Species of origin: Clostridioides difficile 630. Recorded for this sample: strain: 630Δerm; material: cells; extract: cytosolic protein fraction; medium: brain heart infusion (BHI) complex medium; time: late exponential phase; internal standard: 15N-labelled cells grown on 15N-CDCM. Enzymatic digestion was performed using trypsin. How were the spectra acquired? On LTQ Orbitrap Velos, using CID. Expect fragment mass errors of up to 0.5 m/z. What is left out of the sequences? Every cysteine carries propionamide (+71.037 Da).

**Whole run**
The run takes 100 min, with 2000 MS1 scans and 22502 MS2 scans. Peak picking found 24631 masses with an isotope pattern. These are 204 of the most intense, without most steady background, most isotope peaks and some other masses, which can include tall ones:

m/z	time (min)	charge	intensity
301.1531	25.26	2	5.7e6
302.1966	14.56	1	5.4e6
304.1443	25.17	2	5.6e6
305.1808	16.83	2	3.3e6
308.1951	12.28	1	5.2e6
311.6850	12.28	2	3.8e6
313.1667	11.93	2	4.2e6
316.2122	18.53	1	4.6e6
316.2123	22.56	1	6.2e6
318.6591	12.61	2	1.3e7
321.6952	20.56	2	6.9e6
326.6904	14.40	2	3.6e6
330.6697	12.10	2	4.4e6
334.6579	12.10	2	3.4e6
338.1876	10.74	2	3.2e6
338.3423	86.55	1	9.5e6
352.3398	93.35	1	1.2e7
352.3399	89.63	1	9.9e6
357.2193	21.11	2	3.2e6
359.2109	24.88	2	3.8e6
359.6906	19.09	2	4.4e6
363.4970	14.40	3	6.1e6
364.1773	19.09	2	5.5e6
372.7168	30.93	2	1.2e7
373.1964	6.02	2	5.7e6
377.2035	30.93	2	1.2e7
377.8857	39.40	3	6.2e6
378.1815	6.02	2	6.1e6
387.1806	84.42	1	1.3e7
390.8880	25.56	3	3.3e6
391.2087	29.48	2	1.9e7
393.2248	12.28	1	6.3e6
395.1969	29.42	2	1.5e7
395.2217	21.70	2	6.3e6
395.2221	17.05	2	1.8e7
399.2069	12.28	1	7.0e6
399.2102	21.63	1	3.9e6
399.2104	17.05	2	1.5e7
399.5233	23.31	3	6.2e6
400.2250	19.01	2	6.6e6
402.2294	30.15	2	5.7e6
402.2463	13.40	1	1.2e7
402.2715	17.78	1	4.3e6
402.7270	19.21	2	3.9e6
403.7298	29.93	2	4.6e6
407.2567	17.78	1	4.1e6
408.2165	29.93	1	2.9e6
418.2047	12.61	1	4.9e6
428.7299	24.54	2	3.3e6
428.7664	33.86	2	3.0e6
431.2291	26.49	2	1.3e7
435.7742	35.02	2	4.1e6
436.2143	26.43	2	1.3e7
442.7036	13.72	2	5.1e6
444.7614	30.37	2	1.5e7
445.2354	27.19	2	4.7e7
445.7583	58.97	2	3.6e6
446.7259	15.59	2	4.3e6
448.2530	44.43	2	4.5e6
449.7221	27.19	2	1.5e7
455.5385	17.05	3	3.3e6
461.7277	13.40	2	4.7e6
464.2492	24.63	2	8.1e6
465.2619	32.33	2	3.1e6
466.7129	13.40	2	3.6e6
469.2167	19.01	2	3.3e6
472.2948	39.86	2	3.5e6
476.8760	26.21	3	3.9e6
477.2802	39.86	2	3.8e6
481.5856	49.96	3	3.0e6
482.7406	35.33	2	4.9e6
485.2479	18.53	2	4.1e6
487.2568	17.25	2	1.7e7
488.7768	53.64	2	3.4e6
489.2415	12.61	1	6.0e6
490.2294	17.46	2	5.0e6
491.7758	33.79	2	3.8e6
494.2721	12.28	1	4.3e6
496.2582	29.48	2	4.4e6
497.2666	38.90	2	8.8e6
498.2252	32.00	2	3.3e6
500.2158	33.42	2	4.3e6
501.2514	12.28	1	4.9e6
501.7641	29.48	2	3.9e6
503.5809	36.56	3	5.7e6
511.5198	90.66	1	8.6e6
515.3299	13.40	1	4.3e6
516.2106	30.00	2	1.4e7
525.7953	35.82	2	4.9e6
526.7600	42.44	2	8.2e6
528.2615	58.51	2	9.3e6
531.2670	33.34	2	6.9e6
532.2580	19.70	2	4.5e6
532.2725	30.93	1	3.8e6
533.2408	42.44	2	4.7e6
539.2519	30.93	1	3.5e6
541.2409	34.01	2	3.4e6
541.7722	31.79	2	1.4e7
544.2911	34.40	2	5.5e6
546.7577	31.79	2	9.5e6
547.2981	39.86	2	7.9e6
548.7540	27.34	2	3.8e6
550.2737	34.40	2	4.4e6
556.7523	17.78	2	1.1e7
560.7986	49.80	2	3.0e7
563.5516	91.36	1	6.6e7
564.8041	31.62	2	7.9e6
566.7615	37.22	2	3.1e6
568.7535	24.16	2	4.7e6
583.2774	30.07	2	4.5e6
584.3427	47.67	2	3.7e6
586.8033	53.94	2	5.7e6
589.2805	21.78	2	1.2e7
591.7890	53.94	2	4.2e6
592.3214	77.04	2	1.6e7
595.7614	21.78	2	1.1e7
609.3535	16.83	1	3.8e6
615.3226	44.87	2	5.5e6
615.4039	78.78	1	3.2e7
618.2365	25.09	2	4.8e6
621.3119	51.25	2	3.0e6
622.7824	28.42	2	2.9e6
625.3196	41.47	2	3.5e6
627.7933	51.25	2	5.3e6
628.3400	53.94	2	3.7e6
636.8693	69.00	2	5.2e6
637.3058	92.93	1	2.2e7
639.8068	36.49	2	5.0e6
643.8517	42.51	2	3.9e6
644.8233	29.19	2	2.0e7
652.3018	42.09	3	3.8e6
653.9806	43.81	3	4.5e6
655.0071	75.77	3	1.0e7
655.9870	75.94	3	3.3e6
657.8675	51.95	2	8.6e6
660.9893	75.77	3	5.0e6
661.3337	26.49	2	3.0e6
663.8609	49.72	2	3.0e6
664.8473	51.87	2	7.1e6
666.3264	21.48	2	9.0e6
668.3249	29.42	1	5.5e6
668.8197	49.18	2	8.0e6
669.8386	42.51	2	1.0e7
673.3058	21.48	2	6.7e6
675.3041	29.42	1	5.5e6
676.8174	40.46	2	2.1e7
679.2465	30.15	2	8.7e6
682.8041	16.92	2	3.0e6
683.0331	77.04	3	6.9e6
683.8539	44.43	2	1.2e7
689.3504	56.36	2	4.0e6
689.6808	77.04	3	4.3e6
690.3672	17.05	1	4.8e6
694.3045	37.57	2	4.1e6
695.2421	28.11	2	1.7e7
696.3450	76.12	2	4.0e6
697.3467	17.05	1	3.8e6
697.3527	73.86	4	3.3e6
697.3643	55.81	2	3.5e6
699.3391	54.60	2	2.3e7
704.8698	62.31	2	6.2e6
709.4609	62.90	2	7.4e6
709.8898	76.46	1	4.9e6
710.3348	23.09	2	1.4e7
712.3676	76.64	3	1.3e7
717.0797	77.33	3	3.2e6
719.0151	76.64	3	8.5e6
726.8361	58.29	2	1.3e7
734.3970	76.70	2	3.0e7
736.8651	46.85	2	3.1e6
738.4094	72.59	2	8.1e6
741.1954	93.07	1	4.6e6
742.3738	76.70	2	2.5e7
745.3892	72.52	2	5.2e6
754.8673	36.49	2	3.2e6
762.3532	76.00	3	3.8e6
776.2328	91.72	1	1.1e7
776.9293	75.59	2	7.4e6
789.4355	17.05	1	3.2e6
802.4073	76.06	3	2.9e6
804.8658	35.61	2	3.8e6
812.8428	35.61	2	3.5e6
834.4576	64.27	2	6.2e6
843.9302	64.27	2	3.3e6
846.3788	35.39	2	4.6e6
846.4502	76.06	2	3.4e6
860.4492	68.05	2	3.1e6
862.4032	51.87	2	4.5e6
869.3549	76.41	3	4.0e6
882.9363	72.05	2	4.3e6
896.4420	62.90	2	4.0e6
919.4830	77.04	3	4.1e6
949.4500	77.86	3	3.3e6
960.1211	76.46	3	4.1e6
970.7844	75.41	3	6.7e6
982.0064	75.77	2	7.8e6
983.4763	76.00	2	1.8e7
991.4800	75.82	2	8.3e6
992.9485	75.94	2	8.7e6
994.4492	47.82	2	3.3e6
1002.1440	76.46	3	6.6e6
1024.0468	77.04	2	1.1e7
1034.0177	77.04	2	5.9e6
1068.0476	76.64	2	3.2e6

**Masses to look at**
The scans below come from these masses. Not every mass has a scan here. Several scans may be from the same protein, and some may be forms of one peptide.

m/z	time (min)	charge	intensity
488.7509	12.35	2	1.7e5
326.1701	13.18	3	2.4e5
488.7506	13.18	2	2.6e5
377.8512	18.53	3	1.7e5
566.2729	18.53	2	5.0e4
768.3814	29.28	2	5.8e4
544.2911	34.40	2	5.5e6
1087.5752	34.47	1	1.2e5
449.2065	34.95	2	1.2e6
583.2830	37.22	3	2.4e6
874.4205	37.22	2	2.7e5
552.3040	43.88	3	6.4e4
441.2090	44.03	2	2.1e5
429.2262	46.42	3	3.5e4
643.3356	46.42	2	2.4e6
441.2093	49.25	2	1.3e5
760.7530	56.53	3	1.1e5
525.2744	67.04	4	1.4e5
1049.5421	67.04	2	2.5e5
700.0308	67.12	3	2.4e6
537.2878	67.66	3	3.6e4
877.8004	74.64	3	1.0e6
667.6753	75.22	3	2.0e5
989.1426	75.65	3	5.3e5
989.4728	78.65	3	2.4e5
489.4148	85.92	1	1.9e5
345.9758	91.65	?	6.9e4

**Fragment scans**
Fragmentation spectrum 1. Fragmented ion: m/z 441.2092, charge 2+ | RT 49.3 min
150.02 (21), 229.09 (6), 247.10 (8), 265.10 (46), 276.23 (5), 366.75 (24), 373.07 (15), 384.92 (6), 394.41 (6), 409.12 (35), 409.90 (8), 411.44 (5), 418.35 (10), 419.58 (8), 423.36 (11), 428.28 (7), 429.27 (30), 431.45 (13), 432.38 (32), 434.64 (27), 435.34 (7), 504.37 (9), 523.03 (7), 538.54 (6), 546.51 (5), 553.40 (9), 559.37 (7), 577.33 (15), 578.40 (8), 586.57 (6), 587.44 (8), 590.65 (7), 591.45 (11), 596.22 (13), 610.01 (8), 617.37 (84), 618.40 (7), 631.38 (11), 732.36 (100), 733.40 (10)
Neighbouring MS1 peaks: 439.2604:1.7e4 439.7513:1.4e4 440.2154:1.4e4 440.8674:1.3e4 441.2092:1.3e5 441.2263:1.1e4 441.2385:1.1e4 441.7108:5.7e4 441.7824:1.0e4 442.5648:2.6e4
What it could be:
  M(ox)KDLLDM: 99%
Annotated peaks:
* 150.02 = y1
* 247.10 = y2-H2O
* 265.10 = y2
* 276.23 = b2
* 366.75 = b6++
* 373.07 = b3-H2O
* 432.38 = precursor-H2O++
* 504.37 = b4
* 617.37 = b5
* 618.40 = b5 M+1
* 732.36 = b6
* 733.40 = b6 M+1

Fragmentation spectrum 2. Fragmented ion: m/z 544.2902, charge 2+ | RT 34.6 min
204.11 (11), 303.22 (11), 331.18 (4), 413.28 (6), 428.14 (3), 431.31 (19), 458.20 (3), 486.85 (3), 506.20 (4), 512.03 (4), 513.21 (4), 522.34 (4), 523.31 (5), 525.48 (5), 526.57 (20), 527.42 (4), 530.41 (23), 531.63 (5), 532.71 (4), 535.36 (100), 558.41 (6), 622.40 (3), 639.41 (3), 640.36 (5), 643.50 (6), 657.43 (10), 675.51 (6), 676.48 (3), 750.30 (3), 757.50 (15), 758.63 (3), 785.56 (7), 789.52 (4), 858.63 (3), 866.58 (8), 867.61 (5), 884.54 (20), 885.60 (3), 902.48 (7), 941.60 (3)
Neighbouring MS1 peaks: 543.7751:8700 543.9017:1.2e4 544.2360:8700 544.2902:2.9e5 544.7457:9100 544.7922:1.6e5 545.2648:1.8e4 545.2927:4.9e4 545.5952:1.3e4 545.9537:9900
What it could be:
  DGGTNLVQVGK: 99%
Annotated peaks:
* 204.11 = y2
* 303.22 = y3 or a4
* 331.18 = b4
* 413.28 = y4-H2O
* 428.14 = b5-NH3
* 431.31 = y4
* 486.85 = y10++
* 530.41 = y5
* 535.36 = precursor-H2O++
* 558.41 = b6
* 639.41 = b7-H2O
* 640.36 = b7-NH3
* 643.50 = y6
* 657.43 = b7
* 757.50 = y7
* 758.63 = y7 M+1
* 785.56 = b8
* 858.63 = y8
* 866.58 = b9-H2O
* 884.54 = b9
* 885.60 = b9 M+1
* 941.60 = b10

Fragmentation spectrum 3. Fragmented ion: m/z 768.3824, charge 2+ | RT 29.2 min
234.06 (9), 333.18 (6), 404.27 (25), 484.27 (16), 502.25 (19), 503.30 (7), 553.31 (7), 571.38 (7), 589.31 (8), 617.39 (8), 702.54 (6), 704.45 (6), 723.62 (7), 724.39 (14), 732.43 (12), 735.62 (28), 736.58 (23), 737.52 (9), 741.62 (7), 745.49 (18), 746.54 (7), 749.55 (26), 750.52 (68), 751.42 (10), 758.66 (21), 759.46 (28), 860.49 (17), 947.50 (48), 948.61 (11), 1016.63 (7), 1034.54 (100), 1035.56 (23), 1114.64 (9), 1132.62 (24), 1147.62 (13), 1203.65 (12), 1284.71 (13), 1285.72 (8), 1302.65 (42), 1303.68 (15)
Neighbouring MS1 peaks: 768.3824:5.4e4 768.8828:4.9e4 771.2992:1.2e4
What it could be:
  ATDTLSSDQNVAVSK: 99%
Annotated peaks:
* 234.06 = y2
* 333.18 = y3
* 404.27 = y4
* 484.27 = b5-H2O
* 502.25 = b5
* 503.30 = y5
* 571.38 = b6-H2O
* 589.31 = b6
* 617.39 = y6
* 745.49 = y7
* 746.54 = y7 M+1
* 759.46 = precursor-H2O++
* 860.49 = y8
* 947.50 = y9
* 948.61 = y9 M+1
* 1034.54 = y10
* 1035.56 = y10 M+1
* 1132.62 = b11
* 1147.62 = y11
* 1203.65 = b12
* 1284.71 = b13-H2O
* 1285.72 = b13-H2O M+1
* 1302.65 = b13
* 1303.68 = b13 M+1

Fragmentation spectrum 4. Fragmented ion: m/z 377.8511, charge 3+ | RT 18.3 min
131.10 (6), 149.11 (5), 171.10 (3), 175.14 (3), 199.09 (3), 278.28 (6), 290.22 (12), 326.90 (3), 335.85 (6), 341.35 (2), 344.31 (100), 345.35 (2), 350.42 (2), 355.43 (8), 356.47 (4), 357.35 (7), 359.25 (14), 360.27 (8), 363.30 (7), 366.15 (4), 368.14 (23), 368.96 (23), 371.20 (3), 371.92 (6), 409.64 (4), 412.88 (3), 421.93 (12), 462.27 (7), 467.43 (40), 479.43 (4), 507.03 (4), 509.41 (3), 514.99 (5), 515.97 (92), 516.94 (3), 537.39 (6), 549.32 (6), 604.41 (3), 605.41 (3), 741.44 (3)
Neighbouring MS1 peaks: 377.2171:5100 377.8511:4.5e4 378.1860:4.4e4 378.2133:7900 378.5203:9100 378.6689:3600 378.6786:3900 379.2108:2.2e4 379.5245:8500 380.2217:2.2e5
What it could be:
  TPDRISGDDR: 99%
Annotated peaks:
* 171.10 = a2
* 175.14 = y1
* 199.09 = b2
* 290.22 = y2
* 335.85 = b6++
* 344.31 = y9+++
* 355.43 = b7-H2O++
* 421.93 = b8++
* 462.27 = y4
* 467.43 = y8++
* 479.43 = b9++
* 515.97 = y9++
* 549.32 = y5

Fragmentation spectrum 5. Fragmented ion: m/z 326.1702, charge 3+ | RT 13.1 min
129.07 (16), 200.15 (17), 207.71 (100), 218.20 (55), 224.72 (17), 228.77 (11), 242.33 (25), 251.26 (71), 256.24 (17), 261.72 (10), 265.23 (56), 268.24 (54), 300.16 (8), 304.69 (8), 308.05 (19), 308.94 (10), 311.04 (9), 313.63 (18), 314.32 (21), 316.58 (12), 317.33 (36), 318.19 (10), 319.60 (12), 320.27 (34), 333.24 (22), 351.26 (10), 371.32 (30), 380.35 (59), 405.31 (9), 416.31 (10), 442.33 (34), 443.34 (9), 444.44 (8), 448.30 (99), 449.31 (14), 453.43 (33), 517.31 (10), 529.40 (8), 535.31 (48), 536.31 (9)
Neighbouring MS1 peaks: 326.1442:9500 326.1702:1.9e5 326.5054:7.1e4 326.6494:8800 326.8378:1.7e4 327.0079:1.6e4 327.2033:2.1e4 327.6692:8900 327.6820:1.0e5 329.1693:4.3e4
What it could be:
  AKEISDDAK: 99%
Annotated peaks:
* 200.15 = b2
* 218.20 = y2
* 224.72 = y4++
* 256.24 = b5-H2O++
* 265.23 = b5++
* 268.24 = y5++
* 320.27 = precursor-H2O+++
* 333.24 = y3
* 380.35 = b7++
* 442.33 = b4
* 443.34 = b4 M+1
* 448.30 = y4
* 449.31 = y4 M+1
* 453.43 = y8++
* 529.40 = b5
* 535.31 = y5
* 536.31 = y5 M+1

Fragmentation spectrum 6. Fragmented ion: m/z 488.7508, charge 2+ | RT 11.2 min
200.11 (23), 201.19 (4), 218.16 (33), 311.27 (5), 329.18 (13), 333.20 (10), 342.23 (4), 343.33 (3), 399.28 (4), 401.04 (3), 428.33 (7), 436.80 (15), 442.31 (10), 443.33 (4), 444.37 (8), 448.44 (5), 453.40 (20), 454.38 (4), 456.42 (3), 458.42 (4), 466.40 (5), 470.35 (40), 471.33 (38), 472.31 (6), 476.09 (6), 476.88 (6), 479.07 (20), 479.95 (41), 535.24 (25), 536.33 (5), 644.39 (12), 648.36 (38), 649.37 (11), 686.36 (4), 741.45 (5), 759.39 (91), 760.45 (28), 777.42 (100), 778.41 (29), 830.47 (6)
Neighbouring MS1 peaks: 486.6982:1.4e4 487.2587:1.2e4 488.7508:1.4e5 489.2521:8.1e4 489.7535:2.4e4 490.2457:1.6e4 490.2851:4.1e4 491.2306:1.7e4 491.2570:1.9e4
The same neutral mass as scan 5, in a different charge state, but 2 min earlier. Shared peaks include scan 5's b2, b4, y2, y3, y5 and y8++.
What it could be:
  AKEISDDAK: 99%
Annotated peaks:
* 200.11 = b2
* 218.16 = y2
* 311.27 = b3-H2O
* 329.18 = b3
* 333.20 = y3
* 442.31 = b4
* 453.40 = y8++
* 479.95 = precursor-H2O++
* 535.24 = y5
* 536.33 = y5 M+1
* 644.39 = b6
* 648.36 = y6
* 649.37 = y6 M+1
* 741.45 = b7-H2O
* 759.39 = b7
* 760.45 = b7 M+1
* 777.42 = y7
* 778.41 = y7 M+1
* 830.47 = b8

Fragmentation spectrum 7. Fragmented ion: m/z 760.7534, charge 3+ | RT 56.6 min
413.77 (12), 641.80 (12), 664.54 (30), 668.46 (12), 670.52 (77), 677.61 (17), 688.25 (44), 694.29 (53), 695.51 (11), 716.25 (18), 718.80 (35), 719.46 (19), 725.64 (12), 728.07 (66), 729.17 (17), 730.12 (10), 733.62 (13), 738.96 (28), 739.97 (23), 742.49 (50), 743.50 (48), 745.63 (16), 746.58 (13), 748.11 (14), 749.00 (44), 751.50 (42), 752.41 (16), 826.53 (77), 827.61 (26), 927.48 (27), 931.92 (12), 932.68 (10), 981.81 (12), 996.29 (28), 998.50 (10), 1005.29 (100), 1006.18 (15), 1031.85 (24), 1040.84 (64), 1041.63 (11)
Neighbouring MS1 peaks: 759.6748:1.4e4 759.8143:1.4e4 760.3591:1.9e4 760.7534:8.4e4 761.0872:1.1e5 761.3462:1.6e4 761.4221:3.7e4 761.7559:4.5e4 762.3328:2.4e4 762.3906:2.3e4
What it could be:
  SIAPVASQLKDGDATPIVVVDGK: 90%
Annotated peaks:
* 413.77 = y8++
* 641.80 = b13++
* 668.46 = b14-H2O++
* 670.52 = y20+++
* 677.61 = b14++
* 694.29 = y21+++
* 728.07 = b15++
* 826.53 = y8
* 827.61 = y8 M+1
* 927.48 = y9
* 931.92 = b19++
* 981.81 = b20++
* 998.50 = y10
* 1005.29 = y20++
* 1040.84 = y21++

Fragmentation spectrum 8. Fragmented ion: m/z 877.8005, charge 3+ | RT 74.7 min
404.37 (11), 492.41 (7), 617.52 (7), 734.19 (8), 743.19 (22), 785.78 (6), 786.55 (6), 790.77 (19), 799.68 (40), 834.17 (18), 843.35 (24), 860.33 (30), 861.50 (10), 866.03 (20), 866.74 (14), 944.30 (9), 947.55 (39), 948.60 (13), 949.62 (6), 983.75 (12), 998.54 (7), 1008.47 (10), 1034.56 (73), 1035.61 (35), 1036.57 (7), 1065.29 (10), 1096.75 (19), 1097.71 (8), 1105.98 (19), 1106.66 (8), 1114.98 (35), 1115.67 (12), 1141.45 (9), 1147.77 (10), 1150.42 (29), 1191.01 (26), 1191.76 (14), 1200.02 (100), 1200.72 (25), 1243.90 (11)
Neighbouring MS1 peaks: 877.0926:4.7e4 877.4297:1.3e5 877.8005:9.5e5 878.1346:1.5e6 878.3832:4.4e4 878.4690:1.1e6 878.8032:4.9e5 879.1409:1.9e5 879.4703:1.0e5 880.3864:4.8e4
Relative to scan 3, this peptide measures about 1095.63 Da heavier. The peaks in common include scan 3's y4, y6, y8, y9, y10 and y11.
What it could be:
  FKESPAPIILATDTLSSDQNVAVSK: 99%
Annotated peaks:
* 404.37 = y4
* 617.52 = y6
* 734.19 = b14-H2O++
* 743.19 = b14++
* 790.77 = b15-H2O++
* 799.68 = b15++
* 834.17 = b16-H2O++
* 843.35 = b16++
* 860.33 = y8
* 861.50 = y8 M+1
* 944.30 = b18++
* 947.55 = y9
* 948.60 = y9 M+1
* 983.75 = b9
* 1008.47 = b19++
* 1034.56 = y10
* 1035.61 = y10 M+1
* 1065.29 = b20++
* 1096.75 = b10
* 1097.71 = b10 M+1
* 1114.98 = b21++
* 1147.77 = y11
* 1150.42 = b22++
* 1200.02 = b23++

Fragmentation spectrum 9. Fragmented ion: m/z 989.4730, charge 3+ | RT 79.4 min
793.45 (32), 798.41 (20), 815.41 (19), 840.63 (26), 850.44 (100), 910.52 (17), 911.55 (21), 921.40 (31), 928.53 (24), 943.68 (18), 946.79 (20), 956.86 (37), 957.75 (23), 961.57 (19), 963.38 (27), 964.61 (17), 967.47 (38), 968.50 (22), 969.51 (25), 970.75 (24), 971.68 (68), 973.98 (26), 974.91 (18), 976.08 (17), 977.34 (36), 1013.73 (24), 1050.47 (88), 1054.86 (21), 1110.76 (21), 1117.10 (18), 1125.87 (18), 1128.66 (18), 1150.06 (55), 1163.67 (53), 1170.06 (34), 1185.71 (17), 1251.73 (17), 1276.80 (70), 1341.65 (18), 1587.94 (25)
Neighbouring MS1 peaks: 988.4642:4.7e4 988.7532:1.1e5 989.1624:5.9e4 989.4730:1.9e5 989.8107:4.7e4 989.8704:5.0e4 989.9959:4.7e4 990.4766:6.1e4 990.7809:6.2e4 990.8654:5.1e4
What it could be: no peptide assigned

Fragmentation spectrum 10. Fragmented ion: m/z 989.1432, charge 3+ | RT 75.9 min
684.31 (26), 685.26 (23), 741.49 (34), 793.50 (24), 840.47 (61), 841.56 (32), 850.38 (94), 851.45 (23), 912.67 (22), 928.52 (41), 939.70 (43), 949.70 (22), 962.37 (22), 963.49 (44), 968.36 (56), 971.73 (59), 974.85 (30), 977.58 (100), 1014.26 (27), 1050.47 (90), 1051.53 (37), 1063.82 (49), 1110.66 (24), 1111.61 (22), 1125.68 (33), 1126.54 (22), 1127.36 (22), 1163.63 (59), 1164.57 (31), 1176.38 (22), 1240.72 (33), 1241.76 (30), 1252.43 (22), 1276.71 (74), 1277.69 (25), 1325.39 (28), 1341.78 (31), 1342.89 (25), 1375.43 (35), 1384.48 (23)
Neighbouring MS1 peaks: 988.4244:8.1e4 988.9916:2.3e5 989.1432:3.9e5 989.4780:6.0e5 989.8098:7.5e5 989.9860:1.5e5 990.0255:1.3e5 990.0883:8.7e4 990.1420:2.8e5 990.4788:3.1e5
What it could be:
  QATNAEVLKEDDYFTDGEVVNYFVAK: 90%
Annotated peaks:
* 741.49 = y6
* 840.47 = y7
* 841.56 = y7 M+1
* 939.70 = y8
* 949.70 = b17++
* 1014.26 = b18++
* 1063.82 = b19++
* 1125.68 = y10
* 1176.38 = y20++
* 1240.72 = y11
* 1241.76 = y11 M+1
* 1325.39 = b23++
* 1341.78 = y12
* 1342.89 = y12 M+1

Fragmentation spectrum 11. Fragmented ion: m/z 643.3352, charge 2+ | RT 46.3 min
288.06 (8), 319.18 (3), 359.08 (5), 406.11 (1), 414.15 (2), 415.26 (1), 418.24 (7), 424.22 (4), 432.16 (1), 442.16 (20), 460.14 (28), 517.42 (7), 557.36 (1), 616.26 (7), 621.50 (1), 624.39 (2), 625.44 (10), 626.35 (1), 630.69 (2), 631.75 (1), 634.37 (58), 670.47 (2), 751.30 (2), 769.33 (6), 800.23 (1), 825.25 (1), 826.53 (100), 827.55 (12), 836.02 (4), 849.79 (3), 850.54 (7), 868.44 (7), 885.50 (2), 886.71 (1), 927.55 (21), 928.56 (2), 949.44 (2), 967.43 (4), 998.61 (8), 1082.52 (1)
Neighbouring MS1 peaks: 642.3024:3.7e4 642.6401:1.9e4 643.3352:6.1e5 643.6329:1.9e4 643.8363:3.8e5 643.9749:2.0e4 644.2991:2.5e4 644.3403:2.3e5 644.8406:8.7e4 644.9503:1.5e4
Relative to scan 7, this peptide measures about 994.58 Da lighter. Shared peaks include scan 7's y8, y9 and y10.
What it could be:
  DGDATPIVVVDGK: 99%
Annotated peaks:
* 288.06 = b3
* 319.18 = y3
* 359.08 = b4
* 418.24 = y4
* 442.16 = b5-H2O
* 460.14 = b5
* 517.42 = y5
* 616.26 = y6
* 634.37 = precursor-H2O++
* 751.30 = b8-H2O
* 769.33 = b8
* 826.53 = y8
* 827.55 = y8 M+1
* 850.54 = b9-H2O
* 868.44 = b9
* 927.55 = y9
* 928.56 = y9 M+1
* 967.43 = b10
* 998.61 = y10
* 1082.52 = b11

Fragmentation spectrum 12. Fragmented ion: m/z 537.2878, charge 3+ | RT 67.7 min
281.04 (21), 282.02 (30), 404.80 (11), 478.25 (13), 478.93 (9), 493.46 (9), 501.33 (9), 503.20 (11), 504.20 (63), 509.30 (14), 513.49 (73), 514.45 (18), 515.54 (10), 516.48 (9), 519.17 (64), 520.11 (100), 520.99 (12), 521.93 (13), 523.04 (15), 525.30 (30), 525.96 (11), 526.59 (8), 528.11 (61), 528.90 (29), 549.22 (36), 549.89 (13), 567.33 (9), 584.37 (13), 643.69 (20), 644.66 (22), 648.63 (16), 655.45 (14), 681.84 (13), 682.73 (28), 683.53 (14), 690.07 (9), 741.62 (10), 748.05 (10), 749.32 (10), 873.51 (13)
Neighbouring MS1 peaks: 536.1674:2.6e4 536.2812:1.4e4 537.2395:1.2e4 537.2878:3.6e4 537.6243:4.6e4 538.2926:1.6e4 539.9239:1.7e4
What it could be:
  EDQLVDALAAAPIAGR: 90%
Annotated peaks:
* 478.25 = b9++
* 513.49 = y5 or y11++
* 549.22 = b11++
* 567.33 = b5-H2O or y6-NH3
* 584.37 = y6
* 655.45 = y7
* 690.07 = b14++

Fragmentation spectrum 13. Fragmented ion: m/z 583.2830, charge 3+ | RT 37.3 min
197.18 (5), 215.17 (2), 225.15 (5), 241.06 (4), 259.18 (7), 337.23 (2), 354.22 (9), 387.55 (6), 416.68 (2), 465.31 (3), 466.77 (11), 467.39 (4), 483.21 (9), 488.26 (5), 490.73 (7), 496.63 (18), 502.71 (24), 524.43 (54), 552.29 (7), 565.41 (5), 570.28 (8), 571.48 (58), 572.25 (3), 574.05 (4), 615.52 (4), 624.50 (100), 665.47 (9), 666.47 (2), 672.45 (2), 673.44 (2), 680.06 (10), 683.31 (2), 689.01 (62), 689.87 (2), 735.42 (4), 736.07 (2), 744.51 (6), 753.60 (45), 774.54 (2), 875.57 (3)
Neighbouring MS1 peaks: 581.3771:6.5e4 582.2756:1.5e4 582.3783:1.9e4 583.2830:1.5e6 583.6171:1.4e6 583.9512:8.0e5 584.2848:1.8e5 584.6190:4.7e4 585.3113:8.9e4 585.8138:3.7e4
What it could be:
  EIEESIDSATGKTPDR: 99%
Annotated peaks:
* 215.17 = a2
* 225.15 = b2-H2O
* 337.23 = y6++
* 354.22 = b3-H2O
* 466.77 = y9++
* 483.21 = b4-H2O
* 488.26 = y4
* 496.63 = y14-H2O+++
* 502.71 = y14+++
* 524.43 = y10++
* 570.28 = b5-H2O
* 624.50 = y12++
* 680.06 = y13-H2O++
* 683.31 = b6-H2O
* 689.01 = y13++
* 753.60 = y14++
* 774.54 = y7

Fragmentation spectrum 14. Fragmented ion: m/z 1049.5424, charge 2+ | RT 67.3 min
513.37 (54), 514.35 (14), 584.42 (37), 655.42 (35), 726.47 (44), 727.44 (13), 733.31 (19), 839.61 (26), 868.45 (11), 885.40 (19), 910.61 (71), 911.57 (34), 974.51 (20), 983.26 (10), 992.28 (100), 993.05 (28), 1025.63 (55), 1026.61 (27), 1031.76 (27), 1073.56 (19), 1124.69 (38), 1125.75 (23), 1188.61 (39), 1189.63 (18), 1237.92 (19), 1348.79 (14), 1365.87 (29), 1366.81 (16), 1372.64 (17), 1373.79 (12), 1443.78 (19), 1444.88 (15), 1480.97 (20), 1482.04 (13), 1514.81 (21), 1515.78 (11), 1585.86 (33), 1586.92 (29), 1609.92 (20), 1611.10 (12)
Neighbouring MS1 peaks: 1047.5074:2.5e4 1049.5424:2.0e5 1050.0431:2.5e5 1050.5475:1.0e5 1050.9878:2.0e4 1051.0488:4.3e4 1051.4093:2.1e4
What it could be:
  DGSTKEDQLVDALAAAPIAGR: 99%
Annotated peaks:
* 513.37 = y5
* 514.35 = y5 M+1
* 584.42 = y6
* 655.42 = y7
* 726.47 = y8
* 727.44 = y8 M+1
* 733.31 = b7
* 839.61 = y9
* 910.61 = y10
* 911.57 = y10 M+1
* 974.51 = b9
* 983.26 = y20-H2O++
* 992.28 = y20++
* 1025.63 = y11
* 1026.61 = y11 M+1
* 1073.56 = b10
* 1124.69 = y12
* 1125.75 = y12 M+1
* 1188.61 = b11
* 1189.63 = b11 M+1
* 1237.92 = y13
* 1348.79 = y14-NH3
* 1365.87 = y14
* 1366.81 = y14 M+1
* 1372.64 = b13
* 1373.79 = b13 M+1
* 1443.78 = b14
* 1444.88 = b14 M+1
* 1480.97 = y15
* 1482.04 = y15 M+1
* 1514.81 = b15
* 1515.78 = b15 M+1
* 1585.86 = b16
* 1586.92 = b16 M+1
* 1609.92 = y16
* 1611.10 = y16 M+1

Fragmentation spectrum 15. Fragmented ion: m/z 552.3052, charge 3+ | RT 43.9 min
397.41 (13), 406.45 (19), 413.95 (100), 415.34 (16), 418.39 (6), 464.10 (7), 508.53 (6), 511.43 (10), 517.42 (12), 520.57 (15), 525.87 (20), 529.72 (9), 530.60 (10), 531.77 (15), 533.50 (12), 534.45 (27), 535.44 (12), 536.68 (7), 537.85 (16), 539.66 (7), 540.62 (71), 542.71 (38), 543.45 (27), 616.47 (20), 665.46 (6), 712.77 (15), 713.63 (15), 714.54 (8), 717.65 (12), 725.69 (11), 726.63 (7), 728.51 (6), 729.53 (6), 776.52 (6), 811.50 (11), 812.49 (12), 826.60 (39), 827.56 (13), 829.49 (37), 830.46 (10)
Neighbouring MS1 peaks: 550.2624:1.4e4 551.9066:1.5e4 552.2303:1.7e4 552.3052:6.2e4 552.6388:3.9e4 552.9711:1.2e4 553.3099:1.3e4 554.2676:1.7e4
Relative to scan 11, the neutral mass is about 369.24 Da heavier. The peaks in common include scan 11's y4, y5, y6 and y8. Shifted by that mass: scan 11's b4 to 728.51 (b7 here), b5 to 829.49 (b8 here).
What it could be:
  QLKDGDATPIVVVDGK: 99%
Annotated peaks:
* 406.45 = b8-H2O++
* 413.95 = y8++
* 415.34 = b8++
* 418.39 = y4
* 511.43 = b10-H2O++
* 517.42 = y5
* 520.57 = b10++
* 616.47 = y6
* 717.65 = b14-H2O++
* 728.51 = b7
* 729.53 = y7
* 811.50 = b8-H2O
* 826.60 = y8
* 827.56 = y8 M+1
* 829.49 = b8
* 830.46 = b8 M+1

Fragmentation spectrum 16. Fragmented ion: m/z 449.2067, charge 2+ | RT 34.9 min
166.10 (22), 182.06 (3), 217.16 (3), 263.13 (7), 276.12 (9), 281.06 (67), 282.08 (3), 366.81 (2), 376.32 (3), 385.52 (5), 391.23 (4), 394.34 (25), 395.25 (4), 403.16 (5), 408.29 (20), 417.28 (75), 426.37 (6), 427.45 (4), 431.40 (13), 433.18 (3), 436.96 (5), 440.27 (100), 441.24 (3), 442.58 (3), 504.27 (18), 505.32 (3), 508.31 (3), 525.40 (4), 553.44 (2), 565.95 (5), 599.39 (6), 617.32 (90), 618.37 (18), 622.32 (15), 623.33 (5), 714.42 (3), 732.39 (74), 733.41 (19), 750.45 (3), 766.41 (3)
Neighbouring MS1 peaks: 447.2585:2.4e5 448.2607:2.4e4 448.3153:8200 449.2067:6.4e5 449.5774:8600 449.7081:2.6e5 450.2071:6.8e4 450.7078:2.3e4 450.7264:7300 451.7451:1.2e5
Relative to scan 1, the neutral mass is about 16.00 Da heavier. The peaks in common include that scan's b2, b4, b5 and b6. Moved by the same mass: that scan's y1 to 166.10, y2 to 281.06.
What it could be:
  M(ox)KDLLDM(ox): 99%
Annotated peaks:
* 166.10 = y1
* 263.13 = y2-H2O
* 276.12 = b2
* 281.06 = y2
* 391.23 = b3
* 394.34 = y3
* 395.25 = y3 M+1
* 440.27 = precursor-H2O++
* 504.27 = b4
* 505.32 = b4 M+1
* 599.39 = b5-H2O
* 617.32 = b5
* 618.37 = b5 M+1
* 622.32 = y5
* 623.33 = y5 M+1
* 714.42 = b6-H2O
* 732.39 = b6
* 750.45 = y6

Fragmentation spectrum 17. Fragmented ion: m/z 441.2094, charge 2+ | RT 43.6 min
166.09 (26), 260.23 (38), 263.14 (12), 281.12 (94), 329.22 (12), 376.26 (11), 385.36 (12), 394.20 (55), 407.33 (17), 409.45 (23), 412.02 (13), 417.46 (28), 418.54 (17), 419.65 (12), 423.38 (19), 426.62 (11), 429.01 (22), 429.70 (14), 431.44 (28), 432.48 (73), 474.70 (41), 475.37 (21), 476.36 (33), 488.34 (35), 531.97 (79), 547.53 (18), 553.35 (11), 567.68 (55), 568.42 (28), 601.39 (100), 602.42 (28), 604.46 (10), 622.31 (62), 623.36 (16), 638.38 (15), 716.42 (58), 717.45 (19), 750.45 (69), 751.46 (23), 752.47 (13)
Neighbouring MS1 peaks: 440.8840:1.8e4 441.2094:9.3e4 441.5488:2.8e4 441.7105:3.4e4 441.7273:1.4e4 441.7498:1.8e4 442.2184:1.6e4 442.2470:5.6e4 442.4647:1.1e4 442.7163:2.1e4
Against scan 16, the neutral mass is about 15.99 Da lighter. Shared peaks include that scan's y1, y2, y3, y5 and y6. Shifted by that mass: scan 16's b2 to 260.23, b4 to 488.34, b5 to 601.39, b6 to 716.42.
What it could be:
  MKDLLDM(ox): 99%
Annotated peaks:
* 166.09 = y1
* 260.23 = b2
* 263.14 = y2-H2O
* 281.12 = y2
* 394.20 = y3
* 432.48 = precursor-H2O++
* 488.34 = b4
* 601.39 = b5
* 602.42 = b5 M+1
* 622.31 = y5
* 623.36 = y5 M+1
* 716.42 = b6
* 717.45 = b6 M+1
* 750.45 = y6
* 751.46 = y6 M+1

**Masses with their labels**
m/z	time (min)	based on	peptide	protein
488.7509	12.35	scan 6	AKEISDDAK	slpA
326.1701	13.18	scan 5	AKEISDDAK	slpA
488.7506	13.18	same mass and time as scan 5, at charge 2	AKEISDDAK	slpA
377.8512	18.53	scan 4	TPDRISGDDR	slpA
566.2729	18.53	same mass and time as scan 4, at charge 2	TPDRISGDDR	slpA
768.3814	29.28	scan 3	ATDTLSSDQNVAVSK	slpA
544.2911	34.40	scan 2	DGGTNLVQVGK	slpA
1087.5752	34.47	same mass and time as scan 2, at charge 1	DGGTNLVQVGK	slpA
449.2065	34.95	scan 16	M(ox)KDLLDM(ox)	slpA
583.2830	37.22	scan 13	EIEESIDSATGKTPDR	slpA
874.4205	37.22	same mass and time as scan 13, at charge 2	EIEESIDSATGKTPDR	slpA
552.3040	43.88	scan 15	QLKDGDATPIVVVDGK	slpA
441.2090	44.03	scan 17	MKDLLDM(ox)	slpA
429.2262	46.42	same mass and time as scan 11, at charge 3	DGDATPIVVVDGK	slpA
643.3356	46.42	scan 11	DGDATPIVVVDGK	slpA
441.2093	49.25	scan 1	M(ox)KDLLDM	slpA
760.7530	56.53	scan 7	SIAPVASQLKDGDATPIVVVDGK	slpA
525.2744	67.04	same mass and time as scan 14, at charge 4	DGSTKEDQLVDALAAAPIAGR	slpA
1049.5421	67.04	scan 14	DGSTKEDQLVDALAAAPIAGR	slpA
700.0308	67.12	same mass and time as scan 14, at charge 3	DGSTKEDQLVDALAAAPIAGR	slpA
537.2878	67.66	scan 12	EDQLVDALAAAPIAGR	slpA
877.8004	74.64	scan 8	FKESPAPIILATDTLSSDQNVAVSK	slpA
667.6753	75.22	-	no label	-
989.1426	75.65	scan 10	QATNAEVLKEDDYFTDGEVVNYFVAK	slpA
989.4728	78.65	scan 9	no label	-
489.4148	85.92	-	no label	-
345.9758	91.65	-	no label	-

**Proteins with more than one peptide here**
- Scans 1, 2, 3, 4, 5, 6, 7, 8, 10, 11, 12, 13, 14, 15, 16 and 17: 13 peptides of Precursor of the S-layer proteins (slpA, Q183M8). These scans cover residues 544-575, 595-688, 693-703 and 713-719 of its 719 residues.